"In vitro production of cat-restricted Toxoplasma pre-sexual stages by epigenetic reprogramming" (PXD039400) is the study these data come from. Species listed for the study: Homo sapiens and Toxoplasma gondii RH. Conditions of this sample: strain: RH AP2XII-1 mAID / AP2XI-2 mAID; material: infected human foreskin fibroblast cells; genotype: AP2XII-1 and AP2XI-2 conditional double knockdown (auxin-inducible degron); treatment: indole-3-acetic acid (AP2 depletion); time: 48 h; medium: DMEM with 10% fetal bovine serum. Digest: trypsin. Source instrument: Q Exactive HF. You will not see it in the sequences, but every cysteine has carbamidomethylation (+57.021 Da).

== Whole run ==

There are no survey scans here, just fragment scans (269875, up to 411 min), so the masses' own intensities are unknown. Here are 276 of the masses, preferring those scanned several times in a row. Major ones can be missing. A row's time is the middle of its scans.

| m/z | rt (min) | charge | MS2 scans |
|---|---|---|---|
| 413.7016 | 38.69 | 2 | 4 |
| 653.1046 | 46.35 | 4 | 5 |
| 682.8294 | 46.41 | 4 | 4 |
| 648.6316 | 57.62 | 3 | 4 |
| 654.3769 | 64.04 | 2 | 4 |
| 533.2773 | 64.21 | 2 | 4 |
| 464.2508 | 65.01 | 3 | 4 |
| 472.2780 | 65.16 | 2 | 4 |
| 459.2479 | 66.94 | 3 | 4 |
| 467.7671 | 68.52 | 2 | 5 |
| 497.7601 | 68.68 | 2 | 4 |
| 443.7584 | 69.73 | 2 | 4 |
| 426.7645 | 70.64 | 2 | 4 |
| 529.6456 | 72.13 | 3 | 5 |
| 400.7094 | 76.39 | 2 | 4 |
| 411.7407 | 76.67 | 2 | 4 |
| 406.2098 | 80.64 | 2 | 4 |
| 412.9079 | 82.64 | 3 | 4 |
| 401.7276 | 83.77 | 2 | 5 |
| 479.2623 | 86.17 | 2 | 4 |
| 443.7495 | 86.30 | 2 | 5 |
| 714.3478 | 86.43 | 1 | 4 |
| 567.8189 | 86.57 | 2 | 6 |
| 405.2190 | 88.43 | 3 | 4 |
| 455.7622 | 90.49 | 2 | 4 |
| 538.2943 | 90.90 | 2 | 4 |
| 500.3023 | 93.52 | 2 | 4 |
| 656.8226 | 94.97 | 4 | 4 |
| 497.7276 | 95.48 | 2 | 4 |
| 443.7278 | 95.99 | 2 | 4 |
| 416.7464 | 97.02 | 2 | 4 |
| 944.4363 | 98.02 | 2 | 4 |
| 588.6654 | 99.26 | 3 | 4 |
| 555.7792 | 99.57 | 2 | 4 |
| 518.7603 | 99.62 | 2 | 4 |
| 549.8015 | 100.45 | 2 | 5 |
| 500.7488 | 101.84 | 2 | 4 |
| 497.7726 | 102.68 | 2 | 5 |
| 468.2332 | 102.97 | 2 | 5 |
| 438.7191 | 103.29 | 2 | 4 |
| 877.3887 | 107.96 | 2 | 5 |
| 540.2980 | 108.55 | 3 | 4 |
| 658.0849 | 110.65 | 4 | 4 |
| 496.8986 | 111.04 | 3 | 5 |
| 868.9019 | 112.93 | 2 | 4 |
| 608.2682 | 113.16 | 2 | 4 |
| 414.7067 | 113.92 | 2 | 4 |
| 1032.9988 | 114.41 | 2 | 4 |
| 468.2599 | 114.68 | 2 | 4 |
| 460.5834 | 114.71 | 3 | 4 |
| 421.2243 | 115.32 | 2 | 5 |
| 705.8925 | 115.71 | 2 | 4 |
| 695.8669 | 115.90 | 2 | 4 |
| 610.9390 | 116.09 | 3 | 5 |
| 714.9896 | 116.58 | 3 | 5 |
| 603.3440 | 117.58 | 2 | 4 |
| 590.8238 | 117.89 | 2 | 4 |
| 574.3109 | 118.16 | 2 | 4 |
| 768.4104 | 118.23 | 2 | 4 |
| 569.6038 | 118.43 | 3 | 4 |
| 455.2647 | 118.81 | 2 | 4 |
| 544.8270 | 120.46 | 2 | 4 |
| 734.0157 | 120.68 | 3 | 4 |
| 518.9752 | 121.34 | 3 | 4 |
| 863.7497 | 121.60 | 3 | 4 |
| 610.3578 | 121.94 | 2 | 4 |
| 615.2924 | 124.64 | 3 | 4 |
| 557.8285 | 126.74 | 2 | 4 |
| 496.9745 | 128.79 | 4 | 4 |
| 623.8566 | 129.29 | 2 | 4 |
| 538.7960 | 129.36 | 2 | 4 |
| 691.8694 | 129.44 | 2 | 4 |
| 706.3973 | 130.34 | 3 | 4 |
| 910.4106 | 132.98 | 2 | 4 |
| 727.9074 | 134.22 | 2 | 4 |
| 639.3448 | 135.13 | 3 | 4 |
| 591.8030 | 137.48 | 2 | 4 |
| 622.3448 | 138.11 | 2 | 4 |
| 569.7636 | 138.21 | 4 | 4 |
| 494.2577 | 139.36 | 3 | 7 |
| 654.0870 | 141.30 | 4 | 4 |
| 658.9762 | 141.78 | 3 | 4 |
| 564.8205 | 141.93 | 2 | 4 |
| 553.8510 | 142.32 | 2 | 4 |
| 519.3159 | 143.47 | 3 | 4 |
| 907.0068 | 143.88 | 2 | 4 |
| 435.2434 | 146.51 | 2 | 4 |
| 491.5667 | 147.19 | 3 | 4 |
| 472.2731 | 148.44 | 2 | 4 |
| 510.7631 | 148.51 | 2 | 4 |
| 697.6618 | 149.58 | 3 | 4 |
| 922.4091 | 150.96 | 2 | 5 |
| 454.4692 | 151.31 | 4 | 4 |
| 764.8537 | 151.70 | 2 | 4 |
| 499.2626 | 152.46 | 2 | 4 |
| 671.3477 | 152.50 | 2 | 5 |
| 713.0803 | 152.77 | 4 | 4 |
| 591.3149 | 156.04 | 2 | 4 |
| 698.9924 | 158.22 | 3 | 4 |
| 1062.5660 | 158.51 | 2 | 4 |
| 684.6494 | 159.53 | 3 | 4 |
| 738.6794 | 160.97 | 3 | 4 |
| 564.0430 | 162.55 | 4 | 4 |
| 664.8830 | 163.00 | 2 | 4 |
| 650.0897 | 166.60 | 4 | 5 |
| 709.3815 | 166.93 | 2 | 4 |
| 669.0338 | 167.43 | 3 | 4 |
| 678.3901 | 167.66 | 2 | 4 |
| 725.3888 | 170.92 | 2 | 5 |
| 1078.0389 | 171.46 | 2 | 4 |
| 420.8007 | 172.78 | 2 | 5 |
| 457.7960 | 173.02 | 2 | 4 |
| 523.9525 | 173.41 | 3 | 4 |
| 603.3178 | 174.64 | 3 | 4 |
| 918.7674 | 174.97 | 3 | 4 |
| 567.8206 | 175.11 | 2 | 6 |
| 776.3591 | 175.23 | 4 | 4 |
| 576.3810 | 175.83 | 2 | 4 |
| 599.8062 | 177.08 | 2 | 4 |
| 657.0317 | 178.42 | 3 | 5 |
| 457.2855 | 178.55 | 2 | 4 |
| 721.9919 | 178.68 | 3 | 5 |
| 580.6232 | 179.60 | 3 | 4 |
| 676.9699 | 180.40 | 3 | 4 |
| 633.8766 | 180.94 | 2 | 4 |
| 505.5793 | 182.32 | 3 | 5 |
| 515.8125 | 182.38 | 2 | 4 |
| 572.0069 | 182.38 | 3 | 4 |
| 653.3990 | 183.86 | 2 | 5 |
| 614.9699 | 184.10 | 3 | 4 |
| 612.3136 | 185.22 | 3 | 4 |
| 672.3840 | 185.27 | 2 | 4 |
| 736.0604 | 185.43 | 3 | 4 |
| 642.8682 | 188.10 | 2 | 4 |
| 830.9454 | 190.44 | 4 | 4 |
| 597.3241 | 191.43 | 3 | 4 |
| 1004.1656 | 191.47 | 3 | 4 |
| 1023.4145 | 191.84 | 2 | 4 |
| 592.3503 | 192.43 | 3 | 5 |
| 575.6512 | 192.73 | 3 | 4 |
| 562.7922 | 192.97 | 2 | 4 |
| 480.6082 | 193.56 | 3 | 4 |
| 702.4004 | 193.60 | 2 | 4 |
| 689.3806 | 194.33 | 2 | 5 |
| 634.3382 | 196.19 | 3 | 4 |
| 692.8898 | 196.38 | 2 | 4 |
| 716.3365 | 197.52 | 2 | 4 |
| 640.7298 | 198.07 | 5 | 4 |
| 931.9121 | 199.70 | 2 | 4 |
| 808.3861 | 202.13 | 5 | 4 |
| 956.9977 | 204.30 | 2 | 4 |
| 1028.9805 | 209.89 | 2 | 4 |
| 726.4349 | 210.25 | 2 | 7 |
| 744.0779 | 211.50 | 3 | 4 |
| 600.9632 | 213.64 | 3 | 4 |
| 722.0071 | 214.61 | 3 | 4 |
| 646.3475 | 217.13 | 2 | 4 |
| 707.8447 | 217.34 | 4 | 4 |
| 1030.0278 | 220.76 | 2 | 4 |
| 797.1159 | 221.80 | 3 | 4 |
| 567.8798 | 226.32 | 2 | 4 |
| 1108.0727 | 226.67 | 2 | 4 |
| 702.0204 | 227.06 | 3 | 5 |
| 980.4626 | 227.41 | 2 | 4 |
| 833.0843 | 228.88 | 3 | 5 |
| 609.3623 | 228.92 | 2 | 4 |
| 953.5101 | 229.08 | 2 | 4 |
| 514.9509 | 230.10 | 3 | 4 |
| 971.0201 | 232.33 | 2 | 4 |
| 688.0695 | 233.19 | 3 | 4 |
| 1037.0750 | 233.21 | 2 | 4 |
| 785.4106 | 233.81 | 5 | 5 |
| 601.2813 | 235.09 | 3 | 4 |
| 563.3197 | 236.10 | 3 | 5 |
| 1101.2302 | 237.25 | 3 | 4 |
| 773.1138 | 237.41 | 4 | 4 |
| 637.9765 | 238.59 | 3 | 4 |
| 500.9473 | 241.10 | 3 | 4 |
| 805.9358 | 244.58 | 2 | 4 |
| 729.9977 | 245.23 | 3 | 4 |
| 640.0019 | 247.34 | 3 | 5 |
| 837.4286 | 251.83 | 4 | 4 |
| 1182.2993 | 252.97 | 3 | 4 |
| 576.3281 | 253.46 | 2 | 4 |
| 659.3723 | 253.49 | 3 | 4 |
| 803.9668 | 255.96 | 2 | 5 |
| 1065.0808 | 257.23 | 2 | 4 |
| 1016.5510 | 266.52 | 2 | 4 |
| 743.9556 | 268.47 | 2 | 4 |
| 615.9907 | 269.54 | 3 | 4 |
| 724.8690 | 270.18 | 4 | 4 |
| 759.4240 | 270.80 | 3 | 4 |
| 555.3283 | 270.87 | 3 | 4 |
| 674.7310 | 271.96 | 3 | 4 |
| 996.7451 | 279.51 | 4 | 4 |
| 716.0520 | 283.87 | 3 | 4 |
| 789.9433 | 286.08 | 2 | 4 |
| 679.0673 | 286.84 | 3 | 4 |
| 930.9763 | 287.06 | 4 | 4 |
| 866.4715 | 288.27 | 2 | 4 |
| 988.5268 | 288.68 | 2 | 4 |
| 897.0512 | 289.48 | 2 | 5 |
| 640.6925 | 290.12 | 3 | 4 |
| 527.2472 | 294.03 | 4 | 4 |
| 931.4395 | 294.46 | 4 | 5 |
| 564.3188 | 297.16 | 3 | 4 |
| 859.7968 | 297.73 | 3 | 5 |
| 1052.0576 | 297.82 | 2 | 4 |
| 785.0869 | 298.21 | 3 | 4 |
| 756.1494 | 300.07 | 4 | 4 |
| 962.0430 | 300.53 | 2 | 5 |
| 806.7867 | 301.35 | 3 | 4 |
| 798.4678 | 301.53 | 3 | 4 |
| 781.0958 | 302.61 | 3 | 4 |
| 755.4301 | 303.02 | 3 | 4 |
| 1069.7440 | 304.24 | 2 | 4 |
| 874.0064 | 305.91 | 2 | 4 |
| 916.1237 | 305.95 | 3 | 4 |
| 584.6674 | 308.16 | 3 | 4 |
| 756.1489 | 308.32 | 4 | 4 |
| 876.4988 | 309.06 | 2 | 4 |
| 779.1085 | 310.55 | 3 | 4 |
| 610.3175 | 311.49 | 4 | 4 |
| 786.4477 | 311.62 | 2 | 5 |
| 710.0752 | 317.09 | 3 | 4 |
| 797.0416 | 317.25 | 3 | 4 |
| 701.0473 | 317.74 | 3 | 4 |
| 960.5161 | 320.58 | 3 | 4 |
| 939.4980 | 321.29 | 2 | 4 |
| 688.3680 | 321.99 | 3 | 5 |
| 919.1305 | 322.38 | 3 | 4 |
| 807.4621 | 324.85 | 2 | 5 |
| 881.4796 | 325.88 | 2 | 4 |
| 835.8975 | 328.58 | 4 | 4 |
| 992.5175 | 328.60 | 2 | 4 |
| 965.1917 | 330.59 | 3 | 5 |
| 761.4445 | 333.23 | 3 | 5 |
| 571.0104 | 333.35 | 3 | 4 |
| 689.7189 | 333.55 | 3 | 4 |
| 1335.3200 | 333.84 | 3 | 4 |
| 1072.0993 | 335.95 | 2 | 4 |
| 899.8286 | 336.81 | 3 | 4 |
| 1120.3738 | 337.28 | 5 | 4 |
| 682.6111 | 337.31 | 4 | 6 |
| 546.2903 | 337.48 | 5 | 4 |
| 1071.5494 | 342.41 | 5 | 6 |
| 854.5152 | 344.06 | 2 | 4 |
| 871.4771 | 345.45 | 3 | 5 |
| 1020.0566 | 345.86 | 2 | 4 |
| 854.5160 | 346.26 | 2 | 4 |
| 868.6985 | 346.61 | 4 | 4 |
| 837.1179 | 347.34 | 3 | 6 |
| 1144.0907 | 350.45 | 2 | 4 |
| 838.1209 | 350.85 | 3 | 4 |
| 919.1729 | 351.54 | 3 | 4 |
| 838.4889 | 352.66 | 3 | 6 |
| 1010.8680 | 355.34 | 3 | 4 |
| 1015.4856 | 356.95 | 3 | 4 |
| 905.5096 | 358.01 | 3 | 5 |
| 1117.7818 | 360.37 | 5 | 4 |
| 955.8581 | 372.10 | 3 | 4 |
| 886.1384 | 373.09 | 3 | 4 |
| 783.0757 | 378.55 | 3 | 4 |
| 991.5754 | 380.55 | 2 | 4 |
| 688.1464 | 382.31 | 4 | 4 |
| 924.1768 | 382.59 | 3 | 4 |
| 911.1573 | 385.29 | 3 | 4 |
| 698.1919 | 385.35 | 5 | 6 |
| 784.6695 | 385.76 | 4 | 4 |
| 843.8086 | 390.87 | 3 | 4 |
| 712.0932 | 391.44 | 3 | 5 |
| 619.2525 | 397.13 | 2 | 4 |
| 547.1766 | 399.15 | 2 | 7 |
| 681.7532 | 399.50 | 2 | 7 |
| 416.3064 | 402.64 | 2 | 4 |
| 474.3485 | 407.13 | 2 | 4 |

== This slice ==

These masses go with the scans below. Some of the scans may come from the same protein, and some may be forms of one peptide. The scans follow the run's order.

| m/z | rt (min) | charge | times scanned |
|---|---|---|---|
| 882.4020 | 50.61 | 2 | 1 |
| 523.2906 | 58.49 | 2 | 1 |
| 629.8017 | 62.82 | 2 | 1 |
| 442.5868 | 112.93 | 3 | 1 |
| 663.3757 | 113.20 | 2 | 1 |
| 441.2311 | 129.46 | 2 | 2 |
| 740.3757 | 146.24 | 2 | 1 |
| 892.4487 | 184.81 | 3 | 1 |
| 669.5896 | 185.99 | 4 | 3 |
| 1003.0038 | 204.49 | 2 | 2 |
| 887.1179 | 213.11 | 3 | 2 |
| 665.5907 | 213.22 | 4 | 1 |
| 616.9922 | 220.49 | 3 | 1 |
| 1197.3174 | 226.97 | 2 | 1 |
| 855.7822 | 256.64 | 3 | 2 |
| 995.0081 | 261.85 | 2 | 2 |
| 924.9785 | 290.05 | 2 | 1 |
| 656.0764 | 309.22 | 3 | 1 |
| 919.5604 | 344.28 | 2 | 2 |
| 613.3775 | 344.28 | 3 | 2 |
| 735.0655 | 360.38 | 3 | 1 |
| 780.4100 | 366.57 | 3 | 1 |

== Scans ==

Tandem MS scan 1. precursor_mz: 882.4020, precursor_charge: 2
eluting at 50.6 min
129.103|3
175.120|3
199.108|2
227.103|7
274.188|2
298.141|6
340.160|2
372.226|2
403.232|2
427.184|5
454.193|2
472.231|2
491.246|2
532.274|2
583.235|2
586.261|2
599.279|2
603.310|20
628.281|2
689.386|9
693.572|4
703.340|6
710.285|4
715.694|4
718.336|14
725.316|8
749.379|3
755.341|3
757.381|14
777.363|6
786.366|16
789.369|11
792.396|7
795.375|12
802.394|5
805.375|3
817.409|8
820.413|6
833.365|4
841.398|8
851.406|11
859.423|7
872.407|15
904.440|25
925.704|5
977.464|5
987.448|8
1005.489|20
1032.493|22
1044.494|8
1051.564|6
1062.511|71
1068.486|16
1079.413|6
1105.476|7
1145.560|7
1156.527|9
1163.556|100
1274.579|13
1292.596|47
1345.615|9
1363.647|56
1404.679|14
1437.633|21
Interpretation: SSPEAETGTSVDAEEVR (prob. 0.99)
From: Putative transmembrane protein (BN1205_043935, V4YYS4, Toxoplasma gondii)
Annotated peaks:
1163.556  y_11
1062.511  y_10
1363.647  y_13
1292.596  y_12
904.440  y_8
1005.489  y_9
603.310  y_5
786.366  y_15-H2O++
718.336  y_6
1274.579  y_12-H2O
795.375  y_15++
1345.615  y_13-H2O
817.409  y_7
1044.494  y_10-H2O
1145.560  y_11-H2O
227.103  internal PE
298.141  internal PEA
427.184  internal PEAE
175.120  y_1
274.188  y_2
199.108  internal PE-CO
583.235  b_6-H2O
403.232  y_3
454.193  b_5-H2O
532.274  y_4

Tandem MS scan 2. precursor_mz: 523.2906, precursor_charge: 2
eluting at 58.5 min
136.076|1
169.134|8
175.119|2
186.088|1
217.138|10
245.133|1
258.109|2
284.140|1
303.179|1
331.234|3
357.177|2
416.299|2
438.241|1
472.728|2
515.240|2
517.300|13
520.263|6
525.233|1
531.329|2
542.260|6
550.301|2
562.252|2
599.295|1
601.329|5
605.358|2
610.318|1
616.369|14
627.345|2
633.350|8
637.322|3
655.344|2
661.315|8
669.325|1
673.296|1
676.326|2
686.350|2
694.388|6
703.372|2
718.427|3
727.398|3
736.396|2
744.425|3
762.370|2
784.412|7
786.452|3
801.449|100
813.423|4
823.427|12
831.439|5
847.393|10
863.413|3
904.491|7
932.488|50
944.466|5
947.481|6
Interpretation: IMGQVGEAIK (prob. 0.99)
From: L-lactate dehydrogenase (TGVEG_318430, V4Z6Z1, Toxoplasma gondii)
Annotated peaks:
801.449  y_8
932.488  y_9
616.369  y_6
517.300  y_5
217.138  a_2
331.234  y_3
744.425  y_7
727.398  y_7-NH3
357.177  internal VGEA
258.109  internal GEA
284.140  b_3-H2O
245.133  b_2
186.088  internal GQ

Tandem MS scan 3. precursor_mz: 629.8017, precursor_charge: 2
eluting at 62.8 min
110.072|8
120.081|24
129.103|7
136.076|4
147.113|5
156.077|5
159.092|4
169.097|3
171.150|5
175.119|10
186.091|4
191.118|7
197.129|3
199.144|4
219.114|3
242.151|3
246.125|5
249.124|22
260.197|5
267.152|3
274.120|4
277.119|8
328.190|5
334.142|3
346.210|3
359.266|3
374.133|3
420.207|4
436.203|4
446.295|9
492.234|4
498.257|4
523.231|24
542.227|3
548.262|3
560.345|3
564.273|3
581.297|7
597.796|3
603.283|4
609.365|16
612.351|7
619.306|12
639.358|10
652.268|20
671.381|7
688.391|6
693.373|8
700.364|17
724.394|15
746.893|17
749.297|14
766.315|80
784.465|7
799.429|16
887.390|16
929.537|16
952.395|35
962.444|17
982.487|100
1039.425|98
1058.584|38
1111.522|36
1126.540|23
Interpretation: FEGSNDYSVLK (prob. 0.99)
From: L-lactate dehydrogenase (TGVEG_318430, V4Z6Z1, Toxoplasma gondii)
Annotated peaks:
982.487  y_9
1111.522  y_10
120.081  F immonium
249.124  a_2
609.365  y_5
724.394  y_6
446.295  y_4
277.119  b_2
129.103  y_1-H2O
147.113  y_1
260.197  y_2
136.076  Y immonium
374.133  internal GSND
359.266  y_3
334.142  b_3

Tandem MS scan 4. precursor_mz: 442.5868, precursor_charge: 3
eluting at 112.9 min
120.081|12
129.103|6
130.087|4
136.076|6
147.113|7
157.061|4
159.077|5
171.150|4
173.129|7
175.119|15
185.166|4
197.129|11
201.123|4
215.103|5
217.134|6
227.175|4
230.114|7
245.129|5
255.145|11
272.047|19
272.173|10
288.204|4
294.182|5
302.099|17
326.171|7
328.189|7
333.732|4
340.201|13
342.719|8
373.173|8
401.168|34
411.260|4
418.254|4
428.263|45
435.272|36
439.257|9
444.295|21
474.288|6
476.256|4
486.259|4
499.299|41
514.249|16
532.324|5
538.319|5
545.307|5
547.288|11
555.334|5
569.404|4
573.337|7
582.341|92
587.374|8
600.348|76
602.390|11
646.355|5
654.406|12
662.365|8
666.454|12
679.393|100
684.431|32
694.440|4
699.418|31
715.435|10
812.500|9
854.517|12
Interpretation: DADVIIVTAGVPR (prob. 0.99)
From: L-lactate dehydrogenase (TGVEG_318430, V4Z6Z1, Toxoplasma gondii)
Annotated peaks:
582.341  y_6-H2O
600.348  y_6
428.263  y_4
499.299  y_5
401.168  b_4
699.418  y_7
302.099  b_3
514.249  b_5
175.119  y_1
255.145  y_2-NH3
197.129  internal VP
272.173  y_2
812.500  y_8
373.173  a_4
173.129  internal VT-CO
230.114  internal TAG
328.189  internal DVI
159.077  a_2
215.103  internal DV
201.123  internal VT
486.259  a_5
227.175  internal II

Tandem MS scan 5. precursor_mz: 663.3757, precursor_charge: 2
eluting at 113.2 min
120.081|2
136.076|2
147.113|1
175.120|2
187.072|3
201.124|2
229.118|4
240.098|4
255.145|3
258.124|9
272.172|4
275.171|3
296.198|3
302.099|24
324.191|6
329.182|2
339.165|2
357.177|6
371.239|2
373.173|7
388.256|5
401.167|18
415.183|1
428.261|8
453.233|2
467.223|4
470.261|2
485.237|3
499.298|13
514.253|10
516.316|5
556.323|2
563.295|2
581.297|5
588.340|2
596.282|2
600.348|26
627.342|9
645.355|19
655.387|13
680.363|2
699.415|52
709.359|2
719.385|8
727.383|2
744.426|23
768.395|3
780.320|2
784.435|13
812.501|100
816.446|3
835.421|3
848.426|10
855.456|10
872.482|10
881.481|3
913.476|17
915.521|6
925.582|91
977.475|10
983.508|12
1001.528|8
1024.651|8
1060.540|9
The same neutral mass as scan 4, in a different charge state and at about the same time. The peaks in common include that scan's b_5, y_1, y_2, y_4, y_5, y_6, y_7 and y_8.
Interpretation: DADVIIVTAGVPR (prob. 0.99)
From: L-lactate dehydrogenase (TGVEG_318430, V4Z6Z1, Toxoplasma gondii)
Annotated peaks:
812.501  y_8
925.582  y_9
699.415  y_7
600.348  y_6
302.099  b_3
401.167  b_4
499.298  y_5
514.253  b_5
627.342  b_6
1024.651  y_10
428.261  y_4
373.173  a_4
272.172  y_2
255.145  y_2-NH3
187.072  b_2
201.124  internal VT
371.239  y_3
329.182  internal VTAG
175.120  y_1

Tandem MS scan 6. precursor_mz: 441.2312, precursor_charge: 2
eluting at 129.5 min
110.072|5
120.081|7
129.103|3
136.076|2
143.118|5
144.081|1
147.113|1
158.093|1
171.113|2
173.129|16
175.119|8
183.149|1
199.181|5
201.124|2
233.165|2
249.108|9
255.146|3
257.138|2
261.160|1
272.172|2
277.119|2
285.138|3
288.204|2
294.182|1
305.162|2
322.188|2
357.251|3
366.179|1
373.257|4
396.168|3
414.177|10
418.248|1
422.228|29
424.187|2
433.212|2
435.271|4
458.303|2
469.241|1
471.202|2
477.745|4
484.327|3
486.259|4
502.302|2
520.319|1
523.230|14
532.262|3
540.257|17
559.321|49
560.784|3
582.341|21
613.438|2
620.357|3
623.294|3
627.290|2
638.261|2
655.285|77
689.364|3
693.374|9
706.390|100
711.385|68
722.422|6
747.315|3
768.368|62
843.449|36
Interpretation: LICSNFK (prob. 0.45); else SDPFFLR (prob. 0.25)
More than one peptide fits the precursor and some of the fragments.
From: Myotubularin-related protein 10 (MTMR10, Q9NXD2, Homo sapiens), if the peptide is right
Annotated peaks (best match):
655.285  y_5
768.368  y_6
120.081  F immonium
199.181  a_2
129.103  y_1-H2O
638.261  y_5-NH3
294.182  y_2
147.113  y_1
Another precursor seems to contribute: SLFEHFGEVVR, charge 3, m/z 440.56; its peaks: y_1 175.119, b_2 201.124, y_3 373.257, y_4 502.302, y_5 559.321, y_6 706.390, y_7 843.449

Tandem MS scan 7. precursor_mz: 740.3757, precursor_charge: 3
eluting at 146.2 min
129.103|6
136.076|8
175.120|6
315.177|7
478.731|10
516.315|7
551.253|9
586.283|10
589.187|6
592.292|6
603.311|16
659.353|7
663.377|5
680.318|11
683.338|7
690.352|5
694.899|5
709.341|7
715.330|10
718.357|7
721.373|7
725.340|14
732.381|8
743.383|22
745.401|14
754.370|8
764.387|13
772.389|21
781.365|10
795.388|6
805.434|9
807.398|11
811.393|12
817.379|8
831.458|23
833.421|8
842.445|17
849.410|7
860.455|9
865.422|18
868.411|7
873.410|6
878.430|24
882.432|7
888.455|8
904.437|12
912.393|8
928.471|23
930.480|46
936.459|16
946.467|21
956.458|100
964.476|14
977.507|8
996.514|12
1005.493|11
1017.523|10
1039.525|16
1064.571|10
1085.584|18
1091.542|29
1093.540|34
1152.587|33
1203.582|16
Interpretation: no confident match

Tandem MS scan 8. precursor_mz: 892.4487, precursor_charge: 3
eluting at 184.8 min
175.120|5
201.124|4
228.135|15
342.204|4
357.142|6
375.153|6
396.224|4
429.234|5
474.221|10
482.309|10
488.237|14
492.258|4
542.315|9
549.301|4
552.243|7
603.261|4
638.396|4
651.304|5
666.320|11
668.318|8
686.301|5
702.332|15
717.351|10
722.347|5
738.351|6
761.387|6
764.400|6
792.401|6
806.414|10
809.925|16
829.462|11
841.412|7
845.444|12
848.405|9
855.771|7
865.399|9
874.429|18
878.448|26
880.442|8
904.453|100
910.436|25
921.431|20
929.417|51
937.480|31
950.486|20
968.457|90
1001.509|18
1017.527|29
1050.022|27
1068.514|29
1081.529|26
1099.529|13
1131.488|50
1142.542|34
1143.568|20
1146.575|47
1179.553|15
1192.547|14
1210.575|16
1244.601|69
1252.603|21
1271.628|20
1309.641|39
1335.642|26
Interpretation: LNVSVDDIHALVM[Oxidation]GGHGDTM[Oxidation]VPLPR (prob. 0.90)
From: L-lactate dehydrogenase (TGVEG_318430, V4Z6Z1, Toxoplasma gondii)
Annotated peaks:
1335.642  y_13-CH4SO
1252.603  y_12
1001.509  y_9
228.135  b_2
829.462  y_7
482.309  y_4
175.120  y_1
396.224  b_4-H2O
492.258  y_9-H2O++
Another precursor seems to contribute: SLLDIISDPDAGTPEDK, charge 2, m/z 893.44; its peaks: b_2 201.124, b_4 429.234, y_4 488.237, y_9 929.417, y_11 1131.488

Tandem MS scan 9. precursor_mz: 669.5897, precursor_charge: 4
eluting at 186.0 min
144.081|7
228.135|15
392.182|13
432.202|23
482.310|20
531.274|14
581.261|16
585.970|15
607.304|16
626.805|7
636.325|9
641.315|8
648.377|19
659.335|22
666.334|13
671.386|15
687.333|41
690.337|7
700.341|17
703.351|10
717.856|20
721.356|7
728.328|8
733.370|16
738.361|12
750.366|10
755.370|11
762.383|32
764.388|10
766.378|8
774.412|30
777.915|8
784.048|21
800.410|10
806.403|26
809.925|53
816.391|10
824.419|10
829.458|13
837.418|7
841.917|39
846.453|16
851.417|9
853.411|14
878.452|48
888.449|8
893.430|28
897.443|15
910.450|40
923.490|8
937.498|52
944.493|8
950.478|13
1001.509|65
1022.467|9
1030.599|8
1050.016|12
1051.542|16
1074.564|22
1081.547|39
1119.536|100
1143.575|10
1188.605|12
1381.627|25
The same neutral mass as scan 8, at another charge. Recurring here: that scan's b_2, y_4, y_7 and y_9.
Interpretation: LNVSVDDIHALVM[Oxidation]GGHGDTM[Oxidation]VPLPR (prob. 0.90)
From: L-lactate dehydrogenase (TGVEG_318430, V4Z6Z1, Toxoplasma gondii)
Annotated peaks:
1001.509  y_9
809.925  y_16-CH4SO++
878.452  y_17-CH4SO++
910.450  y_17++
841.917  y_16++
806.403  y_15++
1381.627  y_13-H2O
1074.564  y_10-CH4SO
482.310  y_4
607.304  y_17+++
228.135  b_2
829.458  y_7
1188.605  y_12-CH4SO
944.493  y_8
641.315  y_24++++
626.805  y_12++

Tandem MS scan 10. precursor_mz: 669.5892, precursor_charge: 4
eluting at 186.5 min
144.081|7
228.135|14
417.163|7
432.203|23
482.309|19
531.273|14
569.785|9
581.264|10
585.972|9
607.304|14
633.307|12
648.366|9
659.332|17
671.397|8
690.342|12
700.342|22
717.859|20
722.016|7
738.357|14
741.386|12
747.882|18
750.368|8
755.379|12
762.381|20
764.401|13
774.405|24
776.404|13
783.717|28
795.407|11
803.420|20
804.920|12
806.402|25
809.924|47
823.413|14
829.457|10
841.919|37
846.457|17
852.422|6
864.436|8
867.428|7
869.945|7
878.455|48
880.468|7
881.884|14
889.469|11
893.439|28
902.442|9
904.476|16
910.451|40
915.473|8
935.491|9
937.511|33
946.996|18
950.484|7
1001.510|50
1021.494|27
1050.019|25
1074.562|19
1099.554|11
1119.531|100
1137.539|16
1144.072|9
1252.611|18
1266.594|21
Same precursor as scan 9. Recurring here: that scan's b_2, y_4, y_7, y_9, y_15++, y_16++, y_17++ and y_17+++.
Interpretation: LNVSVDDIHALVM[Oxidation]GGHGDTM[Oxidation]VPLPR (prob. 0.90)
From: L-lactate dehydrogenase (TGVEG_318430, V4Z6Z1, Toxoplasma gondii)
Annotated peaks:
1001.510  y_9
878.455  y_17-CH4SO++
809.924  y_16-CH4SO++
910.451  y_17++
841.919  y_16++
937.511  y_9-CH4SO
783.717  y_22+++
806.402  y_15++
774.405  y_15-CH4SO++
482.309  y_4
1252.611  y_12
1137.539  b_22-NH3++
228.135  b_2
607.304  y_17+++
829.457  y_7
569.785  y_10++
417.163  internal SVDD

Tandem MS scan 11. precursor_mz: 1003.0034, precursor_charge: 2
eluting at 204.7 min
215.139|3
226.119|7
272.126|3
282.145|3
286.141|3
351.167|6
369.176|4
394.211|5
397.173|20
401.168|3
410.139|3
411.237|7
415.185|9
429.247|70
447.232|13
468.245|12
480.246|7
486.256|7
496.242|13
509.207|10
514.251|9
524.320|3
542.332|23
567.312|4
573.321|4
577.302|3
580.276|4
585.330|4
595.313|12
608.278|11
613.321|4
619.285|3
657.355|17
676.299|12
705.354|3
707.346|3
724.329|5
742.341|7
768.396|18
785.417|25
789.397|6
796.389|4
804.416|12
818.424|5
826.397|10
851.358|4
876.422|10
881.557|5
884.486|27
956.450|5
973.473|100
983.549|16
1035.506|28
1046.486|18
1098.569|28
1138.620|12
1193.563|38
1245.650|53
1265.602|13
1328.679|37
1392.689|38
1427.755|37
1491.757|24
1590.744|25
Interpretation: ELGDVVM[Oxidation]FDVVQDLPQGK (prob. 0.99)
From: L-lactate dehydrogenase (TGVEG_318430, V4Z6Z1, Toxoplasma gondii)
Annotated peaks:
429.247  y_4
1245.650  y_11
1392.689  y_12
1427.755  y_13-CH4SO
884.486  y_8
785.417  y_7
1491.757  y_13
542.332  y_5
397.173  b_4-H2O
768.396  y_7-NH3
657.355  y_6
983.549  y_9
496.242  b_5-H2O
595.313  b_6-H2O
509.207  internal VM[Oxidation]FD
514.251  b_5
415.185  b_4
411.237  y_4-H2O
486.256  a_5
742.341  b_7-H2O
226.119  internal PQ
585.330  a_6
613.321  b_6
215.139  a_2
410.139  internal M[Oxidation]FD
286.141  internal LGD
282.145  b_3-H2O
272.126  internal GDV

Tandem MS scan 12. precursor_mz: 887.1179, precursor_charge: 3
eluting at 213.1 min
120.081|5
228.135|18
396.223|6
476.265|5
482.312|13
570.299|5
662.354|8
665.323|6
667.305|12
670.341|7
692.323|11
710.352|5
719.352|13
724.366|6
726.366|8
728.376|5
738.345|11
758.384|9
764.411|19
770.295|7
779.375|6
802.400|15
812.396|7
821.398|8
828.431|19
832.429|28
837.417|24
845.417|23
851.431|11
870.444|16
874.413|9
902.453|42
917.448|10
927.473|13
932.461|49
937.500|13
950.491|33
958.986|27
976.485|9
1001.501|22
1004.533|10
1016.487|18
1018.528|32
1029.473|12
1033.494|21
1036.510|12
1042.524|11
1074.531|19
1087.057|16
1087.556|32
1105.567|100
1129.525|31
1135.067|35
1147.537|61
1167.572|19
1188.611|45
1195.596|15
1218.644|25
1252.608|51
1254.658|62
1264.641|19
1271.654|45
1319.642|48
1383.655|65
Relative to scan 8, this peptide measures about 15.99 Da lighter. Recurring here: scan 8's b_2, y_4, y_9 and y_12.
Interpretation: LNVSVDDIHALVMGGHGDTM[Oxidation]VPLPR (prob. 0.90)
From: L-lactate dehydrogenase (TGVEG_318430, V4Z6Z1, Toxoplasma gondii)
Annotated peaks:
1383.655  y_13
1252.608  y_12
1188.611  y_12-CH4SO
902.453  y_17++
950.491  y_18-NH3++
1129.525  b_22-NH3++
958.986  y_18++
1001.501  y_9
1264.641  y_24-H2O++
228.135  b_2
1195.596  y_11
927.473  y_8-NH3
482.312  y_4
692.323  y_13++
976.485  b_9-NH3
821.398  b_16-NH3++
396.223  b_4-H2O
724.366  b_14-NH3++
Another precursor seems to contribute: AAAETSENEHECELDTELSATLNTSSTSFTFR, charge 4, m/z 887.90; its peaks: y_6 758.384, y_7 845.417, y_9 1033.494, y_10 1147.537

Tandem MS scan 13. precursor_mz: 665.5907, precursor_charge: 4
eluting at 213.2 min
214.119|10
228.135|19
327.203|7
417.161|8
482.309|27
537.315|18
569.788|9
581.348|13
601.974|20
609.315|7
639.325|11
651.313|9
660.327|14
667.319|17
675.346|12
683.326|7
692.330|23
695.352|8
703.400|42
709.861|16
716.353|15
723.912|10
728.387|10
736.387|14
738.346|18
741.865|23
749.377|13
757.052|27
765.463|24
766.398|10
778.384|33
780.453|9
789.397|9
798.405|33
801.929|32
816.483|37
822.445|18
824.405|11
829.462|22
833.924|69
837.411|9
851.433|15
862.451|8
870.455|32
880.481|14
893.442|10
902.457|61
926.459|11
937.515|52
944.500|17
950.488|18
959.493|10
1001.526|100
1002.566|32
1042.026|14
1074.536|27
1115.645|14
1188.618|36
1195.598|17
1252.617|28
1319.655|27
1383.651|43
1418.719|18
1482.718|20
The same neutral mass as scan 12, at another charge and at about the same time. Recurring here: that scan's b_2, y_4, y_11, y_12, y_13, y_13++ and y_17++.
Interpretation: LNVSVDDIHALVMGGHGDTM[Oxidation]VPLPR (prob. 0.99)
From: L-lactate dehydrogenase (TGVEG_318430, V4Z6Z1, Toxoplasma gondii)
Annotated peaks:
833.924  y_16++
902.457  y_17++
937.515  y_9-CH4SO
1383.651  y_13
1188.618  y_12-CH4SO
798.405  y_15++
778.384  y_22+++
801.929  y_16-CH4SO++
870.455  y_17-CH4SO++
1252.617  y_12
1319.655  y_13-CH4SO
482.309  y_4
765.463  y_7-CH4SO
692.330  y_13++
741.865  y_14++
829.462  y_7
1482.718  y_14
601.974  y_17+++
228.135  b_2
1418.719  y_14-CH4SO
950.488  y_18-NH3++
1195.598  y_11
944.500  y_8
709.861  y_14-CH4SO++
716.353  y_20+++
660.327  y_13-CH4SO++
749.377  y_21+++
893.442  y_17-H2O++
214.119  internal NV
569.788  y_10++
789.397  y_15-H2O++
417.161  internal SVDD
683.326  y_13-H2O++
327.203  b_3

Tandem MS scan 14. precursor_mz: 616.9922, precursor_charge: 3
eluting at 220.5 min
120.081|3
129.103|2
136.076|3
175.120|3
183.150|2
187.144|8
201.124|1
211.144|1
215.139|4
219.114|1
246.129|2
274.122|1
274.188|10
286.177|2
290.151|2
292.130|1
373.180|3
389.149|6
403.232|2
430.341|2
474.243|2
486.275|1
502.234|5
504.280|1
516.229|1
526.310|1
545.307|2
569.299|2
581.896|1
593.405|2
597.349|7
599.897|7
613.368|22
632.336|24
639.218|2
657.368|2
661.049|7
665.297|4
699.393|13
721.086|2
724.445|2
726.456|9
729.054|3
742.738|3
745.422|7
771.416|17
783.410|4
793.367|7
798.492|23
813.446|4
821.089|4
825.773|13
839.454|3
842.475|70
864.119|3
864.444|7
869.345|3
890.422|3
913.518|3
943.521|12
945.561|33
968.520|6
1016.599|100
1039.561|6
Interpretation: CLDLYQLTPISGVDVR (prob. 0.99)
From: L-lactate dehydrogenase (TGVEG_318430, V4Z6Z1, Toxoplasma gondii)
Annotated peaks:
842.475  y_8
632.336  y_6
943.521  y_9
274.188  y_2
745.422  y_7
389.149  b_3
502.234  b_4
665.297  b_5
175.120  y_1
136.076  Y immonium
545.307  y_5
246.129  a_2
274.122  b_2

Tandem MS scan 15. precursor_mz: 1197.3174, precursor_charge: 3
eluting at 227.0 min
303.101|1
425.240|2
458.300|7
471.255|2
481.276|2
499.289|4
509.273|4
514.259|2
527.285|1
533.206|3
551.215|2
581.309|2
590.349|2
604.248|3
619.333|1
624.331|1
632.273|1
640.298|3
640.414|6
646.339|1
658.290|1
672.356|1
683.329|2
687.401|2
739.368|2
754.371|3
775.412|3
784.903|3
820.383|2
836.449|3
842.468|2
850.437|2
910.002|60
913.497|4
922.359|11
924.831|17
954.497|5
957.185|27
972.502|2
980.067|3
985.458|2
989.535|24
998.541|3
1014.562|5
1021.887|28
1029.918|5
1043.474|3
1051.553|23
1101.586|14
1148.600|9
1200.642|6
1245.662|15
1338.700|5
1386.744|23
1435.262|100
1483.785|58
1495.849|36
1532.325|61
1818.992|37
Interpretation: GEGIGLPPPPPAAFPSASKPPEPVVVSTASDAAPLIR (prob. 0.90)
From: Prostaglandin E synthase 2 (TGRH88_033180, A0A7J6K533, Toxoplasma gondii)
Annotated peaks:
1435.262  y_29++
1532.325  y_31++
910.002  y_18++
1483.785  y_30++
1818.992  y_18
1495.849  y_15
1386.744  y_28++
1245.662  y_25-NH3++
1101.586  y_11
1200.642  y_12
640.414  y_6
1014.562  y_10
913.497  y_9
509.273  b_6-H2O
499.289  a_6
842.468  y_8
581.309  internal PPPAAF
471.255  internal PSASK
425.240  internal EPVV
527.285  b_6
624.331  b_7

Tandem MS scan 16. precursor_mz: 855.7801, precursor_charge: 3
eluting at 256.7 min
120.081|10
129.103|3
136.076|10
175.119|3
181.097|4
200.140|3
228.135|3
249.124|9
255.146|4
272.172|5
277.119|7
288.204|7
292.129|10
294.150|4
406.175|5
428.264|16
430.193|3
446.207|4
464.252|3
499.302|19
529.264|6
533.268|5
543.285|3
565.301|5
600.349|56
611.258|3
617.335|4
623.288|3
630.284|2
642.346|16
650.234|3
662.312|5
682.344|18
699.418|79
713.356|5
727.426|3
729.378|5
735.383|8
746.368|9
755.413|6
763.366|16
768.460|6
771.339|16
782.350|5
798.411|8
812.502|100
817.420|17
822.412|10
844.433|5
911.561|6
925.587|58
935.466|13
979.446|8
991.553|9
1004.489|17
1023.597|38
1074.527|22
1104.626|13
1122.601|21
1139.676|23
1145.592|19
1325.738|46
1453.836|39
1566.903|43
Against scan 4, this peptide measures about 1239.58 Da heavier. Shared peaks include scan 4's y_1, y_2, y_4, y_5, y_6, y_7 and y_8.
Interpretation: FEGSNDYSVLKDADVIIVTAGVPR (prob. 0.99)
From: L-lactate dehydrogenase (TGVEG_318430, V4Z6Z1, Toxoplasma gondii)
Annotated peaks:
812.502  y_8
699.418  y_7
925.587  y_9
600.349  y_6
1325.738  y_13
1566.903  y_15
1453.836  y_14
1139.676  y_11
499.302  y_5
428.264  y_4
771.339  b_14++
136.076  Y immonium
120.081  F immonium
249.124  a_2
277.119  b_2
272.172  y_2
255.146  y_2-NH3
228.135  internal AGV
650.234  b_6
727.426  y_14++
175.119  y_1
430.193  internal KDAD

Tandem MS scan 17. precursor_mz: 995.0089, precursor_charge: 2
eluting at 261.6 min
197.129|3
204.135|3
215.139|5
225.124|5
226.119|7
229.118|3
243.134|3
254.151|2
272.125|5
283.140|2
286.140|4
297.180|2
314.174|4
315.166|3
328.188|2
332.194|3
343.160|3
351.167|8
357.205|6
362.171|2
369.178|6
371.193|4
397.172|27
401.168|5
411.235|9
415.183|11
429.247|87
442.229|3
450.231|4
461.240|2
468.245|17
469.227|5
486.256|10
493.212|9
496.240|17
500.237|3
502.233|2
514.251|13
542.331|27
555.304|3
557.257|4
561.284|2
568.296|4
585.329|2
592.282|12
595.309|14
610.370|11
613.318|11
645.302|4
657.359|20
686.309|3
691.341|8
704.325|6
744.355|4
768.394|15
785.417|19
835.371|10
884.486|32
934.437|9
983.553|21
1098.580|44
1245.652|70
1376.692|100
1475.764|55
Against scan 11, the neutral mass is about 15.99 Da lighter. Recurring here: scan 11's b_6, y_4, y_5, y_6, y_7, y_8, y_9 and y_11. Moved by the same mass: scan 11's y_12 to 1376.692, y_13 to 1475.764.
Interpretation: ELGDVVMFDVVQDLPQGK (prob. 0.99)
From: L-lactate dehydrogenase (TGVEG_318430, V4Z6Z1, Toxoplasma gondii)
Annotated peaks:
1376.692  y_12
429.247  y_4
1245.652  y_11
1475.764  y_13
1098.580  y_10
884.486  y_8
397.172  b_4-H2O
542.331  y_5
983.553  y_9
657.359  y_6
785.417  y_7
496.240  b_5-H2O
768.394  y_7-NH3
595.309  b_6-H2O
514.251  b_5
415.183  b_4
613.318  b_6
486.256  a_5
493.212  internal VMFD
411.235  y_4-H2O
226.119  internal PQ
272.125  internal GDV
225.124  b_2-H2O
215.139  a_2
371.193  internal GDVV
744.355  b_7
286.140  internal LGD
314.174  internal DVV
204.135  y_2
332.194  y_3
243.134  b_2
442.229  internal DVVQ
343.160  internal VQD
315.166  y_3-NH3
229.118  internal DL
585.329  a_6
362.171  internal FDV
461.240  internal FDVV
283.140  internal PQG

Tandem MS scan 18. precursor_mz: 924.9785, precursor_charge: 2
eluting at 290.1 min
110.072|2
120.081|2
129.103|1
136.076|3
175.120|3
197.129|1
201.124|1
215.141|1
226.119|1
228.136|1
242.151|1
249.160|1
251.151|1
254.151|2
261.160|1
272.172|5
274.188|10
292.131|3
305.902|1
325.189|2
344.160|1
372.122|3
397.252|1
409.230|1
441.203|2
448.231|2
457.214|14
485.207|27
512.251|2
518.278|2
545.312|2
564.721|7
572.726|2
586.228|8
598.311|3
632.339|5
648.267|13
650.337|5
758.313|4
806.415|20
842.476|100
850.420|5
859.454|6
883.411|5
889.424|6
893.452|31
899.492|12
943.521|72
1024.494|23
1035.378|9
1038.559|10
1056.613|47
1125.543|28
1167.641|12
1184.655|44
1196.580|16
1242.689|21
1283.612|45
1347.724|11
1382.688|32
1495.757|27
Same neutral mass as scan 14, in a different charge state, but 70 min later. The peaks in common include that scan's y_1, y_2, y_5, y_6, y_8 and y_9.
Interpretation: CLDLYQLTPISGVDVR (prob. 0.99)
From: L-lactate dehydrogenase (TGVEG_318430, V4Z6Z1, Toxoplasma gondii)
Annotated peaks:
842.476  y_8
943.521  y_9
1056.613  y_10
1184.655  y_11
1167.641  y_11-NH3
1347.724  y_12
274.188  y_2
889.424  b_7-NH3
632.339  y_6
136.076  Y immonium
175.120  y_1
292.131  internal YQ
545.312  y_5
201.124  internal IS
197.129  internal LT-H2O
242.151  internal QL
215.141  internal LT

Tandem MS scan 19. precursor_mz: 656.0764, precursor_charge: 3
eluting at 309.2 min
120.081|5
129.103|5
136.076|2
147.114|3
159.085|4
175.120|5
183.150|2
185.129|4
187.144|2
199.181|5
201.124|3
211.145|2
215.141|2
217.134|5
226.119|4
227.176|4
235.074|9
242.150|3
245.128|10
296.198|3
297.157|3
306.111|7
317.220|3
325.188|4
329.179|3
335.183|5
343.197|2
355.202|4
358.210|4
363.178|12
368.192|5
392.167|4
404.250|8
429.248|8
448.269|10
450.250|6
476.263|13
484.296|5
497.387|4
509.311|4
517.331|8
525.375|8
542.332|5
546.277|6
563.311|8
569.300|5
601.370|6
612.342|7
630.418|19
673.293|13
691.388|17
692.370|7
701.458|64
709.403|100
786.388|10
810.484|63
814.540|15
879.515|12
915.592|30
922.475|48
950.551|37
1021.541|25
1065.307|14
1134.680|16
Interpretation: KIGLIGGGNIGATLALLSAVK (prob. 0.99)
From: L-lactate dehydrogenase (TGVEG_318430, V4Z6Z1, Toxoplasma gondii)
Annotated peaks:
701.458  y_7
810.484  b_9
915.592  y_9
630.418  y_6
1134.680  b_13-H2O
814.540  y_8
525.375  b_5
517.331  y_5
404.250  y_4
129.103  y_1-H2O
242.150  internal IGA
147.114  y_1
317.220  y_3
343.197  internal IGAT
Another precursor seems to contribute: M[Oxidation]SAPQAAITKPLTILLAGIPGAHISK, charge 4, m/z 654.63; its peaks: b_2 235.074, b_3 306.111, y_6 612.342, y_7 709.403, b_8 786.388

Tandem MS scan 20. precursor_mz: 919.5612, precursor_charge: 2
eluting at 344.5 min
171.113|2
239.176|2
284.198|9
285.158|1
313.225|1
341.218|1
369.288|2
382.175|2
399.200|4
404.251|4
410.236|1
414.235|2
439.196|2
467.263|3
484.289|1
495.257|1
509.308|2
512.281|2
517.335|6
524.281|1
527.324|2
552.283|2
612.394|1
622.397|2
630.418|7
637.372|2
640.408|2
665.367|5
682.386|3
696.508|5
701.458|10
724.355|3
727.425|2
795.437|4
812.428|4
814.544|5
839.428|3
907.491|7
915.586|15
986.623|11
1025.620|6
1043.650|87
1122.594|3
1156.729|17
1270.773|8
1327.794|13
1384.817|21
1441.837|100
Compared with scan 19, the neutral mass is about 128.10 Da lighter. Shared peaks include that scan's y_4, y_5, y_6, y_7, y_8 and y_9. Shifted by that mass: scan 19's b_9 to 682.386 (b_8 here).
Interpretation: IGLIGGGNIGATLALLSAVK (prob. 0.99)
From: L-lactate dehydrogenase (TGVEG_318430, V4Z6Z1, Toxoplasma gondii)
Annotated peaks:
1441.837  y_16
1043.650  y_11
1384.817  y_15
1156.729  y_12
915.586  y_9
1327.794  y_14
986.623  y_10
701.458  y_7
284.198  b_3
1270.773  y_13
630.418  y_6
517.335  y_5
665.367  b_8-NH3
814.544  y_8
404.251  y_4
682.386  b_8
171.113  b_2
341.218  internal GLIG
285.158  internal GNI

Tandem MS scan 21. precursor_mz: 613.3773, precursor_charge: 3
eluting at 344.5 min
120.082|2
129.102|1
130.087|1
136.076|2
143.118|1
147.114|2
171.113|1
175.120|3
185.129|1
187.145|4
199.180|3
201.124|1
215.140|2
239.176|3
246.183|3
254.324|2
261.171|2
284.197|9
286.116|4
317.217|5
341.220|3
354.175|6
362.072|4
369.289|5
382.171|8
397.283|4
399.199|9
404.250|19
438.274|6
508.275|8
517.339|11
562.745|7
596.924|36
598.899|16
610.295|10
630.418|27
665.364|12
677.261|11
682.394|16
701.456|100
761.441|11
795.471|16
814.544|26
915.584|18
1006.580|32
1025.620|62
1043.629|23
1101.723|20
The same neutral mass as scan 20, at another charge and at about the same time. Shared peaks include that scan's b_8, y_4, y_5, y_6, y_7, y_8, y_9 and y_11.
Interpretation: IGLIGGGNIGATLALLSAVK (prob. 0.99)
From: L-lactate dehydrogenase (TGVEG_318430, V4Z6Z1, Toxoplasma gondii)
Annotated peaks:
701.456  y_7
1025.620  y_11-H2O
1006.580  b_12-H2O
630.418  y_6
814.544  y_8
1043.629  y_11
404.250  y_4
915.584  y_9
682.394  b_8
795.471  b_9
665.364  b_8-NH3
517.339  y_5
284.197  b_3
317.217  y_3
369.289  a_4
286.116  internal GGGN
397.283  b_4
187.145  internal TL-CO
341.220  internal GLIG
246.183  y_2
147.114  y_1
215.140  internal TL
201.124  internal LS
185.129  internal LA
143.118  a_2
129.102  y_1-H2O
130.087  y_1-NH3
171.113  b_2

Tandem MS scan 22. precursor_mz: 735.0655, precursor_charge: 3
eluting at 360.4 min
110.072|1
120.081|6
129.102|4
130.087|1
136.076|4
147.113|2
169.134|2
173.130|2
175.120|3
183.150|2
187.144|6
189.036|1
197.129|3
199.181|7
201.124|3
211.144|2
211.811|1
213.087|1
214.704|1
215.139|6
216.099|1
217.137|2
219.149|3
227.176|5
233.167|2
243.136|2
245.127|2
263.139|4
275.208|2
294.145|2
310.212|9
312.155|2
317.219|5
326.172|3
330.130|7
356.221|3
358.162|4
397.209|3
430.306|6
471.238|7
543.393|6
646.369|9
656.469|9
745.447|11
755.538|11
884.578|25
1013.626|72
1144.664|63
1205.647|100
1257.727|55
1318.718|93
Interpretation: ILETVDDVLTDMIVEELKK (prob. 0.90)
From: Putative transmembrane protein (BN1205_043935, V4YYS4, Toxoplasma gondii)
Annotated peaks:
1205.647  y_10
745.447  y_6
199.181  a_2
330.130  internal VDD
227.176  b_2
358.162  internal VEE
129.102  y_1-H2O
356.221  b_3
275.208  y_2
147.113  y_1
130.087  y_1-NH3

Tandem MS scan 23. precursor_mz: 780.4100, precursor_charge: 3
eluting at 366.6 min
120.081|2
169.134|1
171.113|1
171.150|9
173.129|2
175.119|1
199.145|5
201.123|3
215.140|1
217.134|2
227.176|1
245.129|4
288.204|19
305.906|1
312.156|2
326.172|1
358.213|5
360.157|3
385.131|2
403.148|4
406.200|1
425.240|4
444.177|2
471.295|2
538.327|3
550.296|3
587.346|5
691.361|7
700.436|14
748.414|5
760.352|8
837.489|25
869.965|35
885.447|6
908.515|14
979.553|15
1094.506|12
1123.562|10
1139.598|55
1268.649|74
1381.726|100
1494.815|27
Interpretation: VVADTDPFLLECAAHLIADIR (prob. 0.99)
From: Putative transmembrane protein (BN1205_043935, V4YYS4, Toxoplasma gondii)
Annotated peaks:
1381.726  y_12
1268.649  y_11
1139.598  y_10
869.965  y_15++
1494.815  y_13
837.489  y_7
288.204  y_2
979.553  y_9
700.436  y_6
908.515  y_8
171.150  a_2
691.361  y_12++
587.346  y_5
199.145  b_2
358.213  internal PFL
403.148  internal ADTD
245.129  internal PF
360.157  internal DPF
217.134  internal PF-CO
471.295  internal PFLL
120.081  F immonium
175.119  y_1
227.176  internal LL
171.113  internal VA

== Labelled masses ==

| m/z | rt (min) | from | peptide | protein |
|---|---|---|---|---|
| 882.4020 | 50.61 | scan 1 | SSPEAETGTSVDAEEVR | Putative transmembrane protein (V4YYS4) |
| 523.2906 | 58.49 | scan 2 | IMGQVGEAIK | L-lactate dehydrogenase (V4Z6Z1) |
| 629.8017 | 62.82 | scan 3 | FEGSNDYSVLK | L-lactate dehydrogenase (V4Z6Z1) |
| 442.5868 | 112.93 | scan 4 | DADVIIVTAGVPR | L-lactate dehydrogenase (V4Z6Z1) |
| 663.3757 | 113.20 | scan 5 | DADVIIVTAGVPR | L-lactate dehydrogenase (V4Z6Z1) |
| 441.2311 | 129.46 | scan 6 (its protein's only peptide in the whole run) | LICSNFK (only a guess) | MTMR10, if the peptide is right (rests on one peptide) |
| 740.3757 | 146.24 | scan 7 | unlabelled | - |
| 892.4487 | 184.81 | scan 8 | LNVSVDDIHALVM[Oxidation]GGHGDTM[Oxidation]VPLPR | L-lactate dehydrogenase (V4Z6Z1) |
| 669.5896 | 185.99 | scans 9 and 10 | LNVSVDDIHALVM[Oxidation]GGHGDTM[Oxidation]VPLPR | L-lactate dehydrogenase (V4Z6Z1) |
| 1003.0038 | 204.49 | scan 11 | ELGDVVM[Oxidation]FDVVQDLPQGK | L-lactate dehydrogenase (V4Z6Z1) |
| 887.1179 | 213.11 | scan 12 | LNVSVDDIHALVMGGHGDTM[Oxidation]VPLPR | L-lactate dehydrogenase (V4Z6Z1) |
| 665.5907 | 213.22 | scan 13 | LNVSVDDIHALVMGGHGDTM[Oxidation]VPLPR | L-lactate dehydrogenase (V4Z6Z1) |
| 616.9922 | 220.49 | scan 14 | CLDLYQLTPISGVDVR | L-lactate dehydrogenase (V4Z6Z1) |
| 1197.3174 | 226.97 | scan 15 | GEGIGLPPPPPAAFPSASKPPEPVVVSTASDAAPLIR | Prostaglandin E synthase 2 (A0A7J6K533) |
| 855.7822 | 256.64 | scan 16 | FEGSNDYSVLKDADVIIVTAGVPR | L-lactate dehydrogenase (V4Z6Z1) |
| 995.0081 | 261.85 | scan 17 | ELGDVVMFDVVQDLPQGK | L-lactate dehydrogenase (V4Z6Z1) |
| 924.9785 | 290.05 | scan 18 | CLDLYQLTPISGVDVR | L-lactate dehydrogenase (V4Z6Z1) |
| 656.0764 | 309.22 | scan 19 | KIGLIGGGNIGATLALLSAVK | L-lactate dehydrogenase (V4Z6Z1) |
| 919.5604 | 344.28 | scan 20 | IGLIGGGNIGATLALLSAVK | L-lactate dehydrogenase (V4Z6Z1) |
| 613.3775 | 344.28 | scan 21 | IGLIGGGNIGATLALLSAVK | L-lactate dehydrogenase (V4Z6Z1) |
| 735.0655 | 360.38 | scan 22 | ILETVDDVLTDMIVEELKK | Putative transmembrane protein (V4YYS4) |
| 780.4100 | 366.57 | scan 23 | VVADTDPFLLECAAHLIADIR | Putative transmembrane protein (V4YYS4) |

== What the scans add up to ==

- Scans 1, 22 and 23: 3 peptides of Putative transmembrane protein (BN1205_043935, V4YYS4, Toxoplasma gondii). These scans cover residues 270-290, 1729-1745 and 2208-2226 of its 2607 residues.
- Scans 2, 3, 4, 5, 8, 9, 10, 11, 12, 13, 14, 16, 17, 18, 19, 20 and 21: 9 peptides of L-lactate dehydrogenase (TGVEG_318430, V4Z6Z1, Toxoplasma gondii). These scans cover residues 200-278, 294-303 and 356-380 of its 511 residues.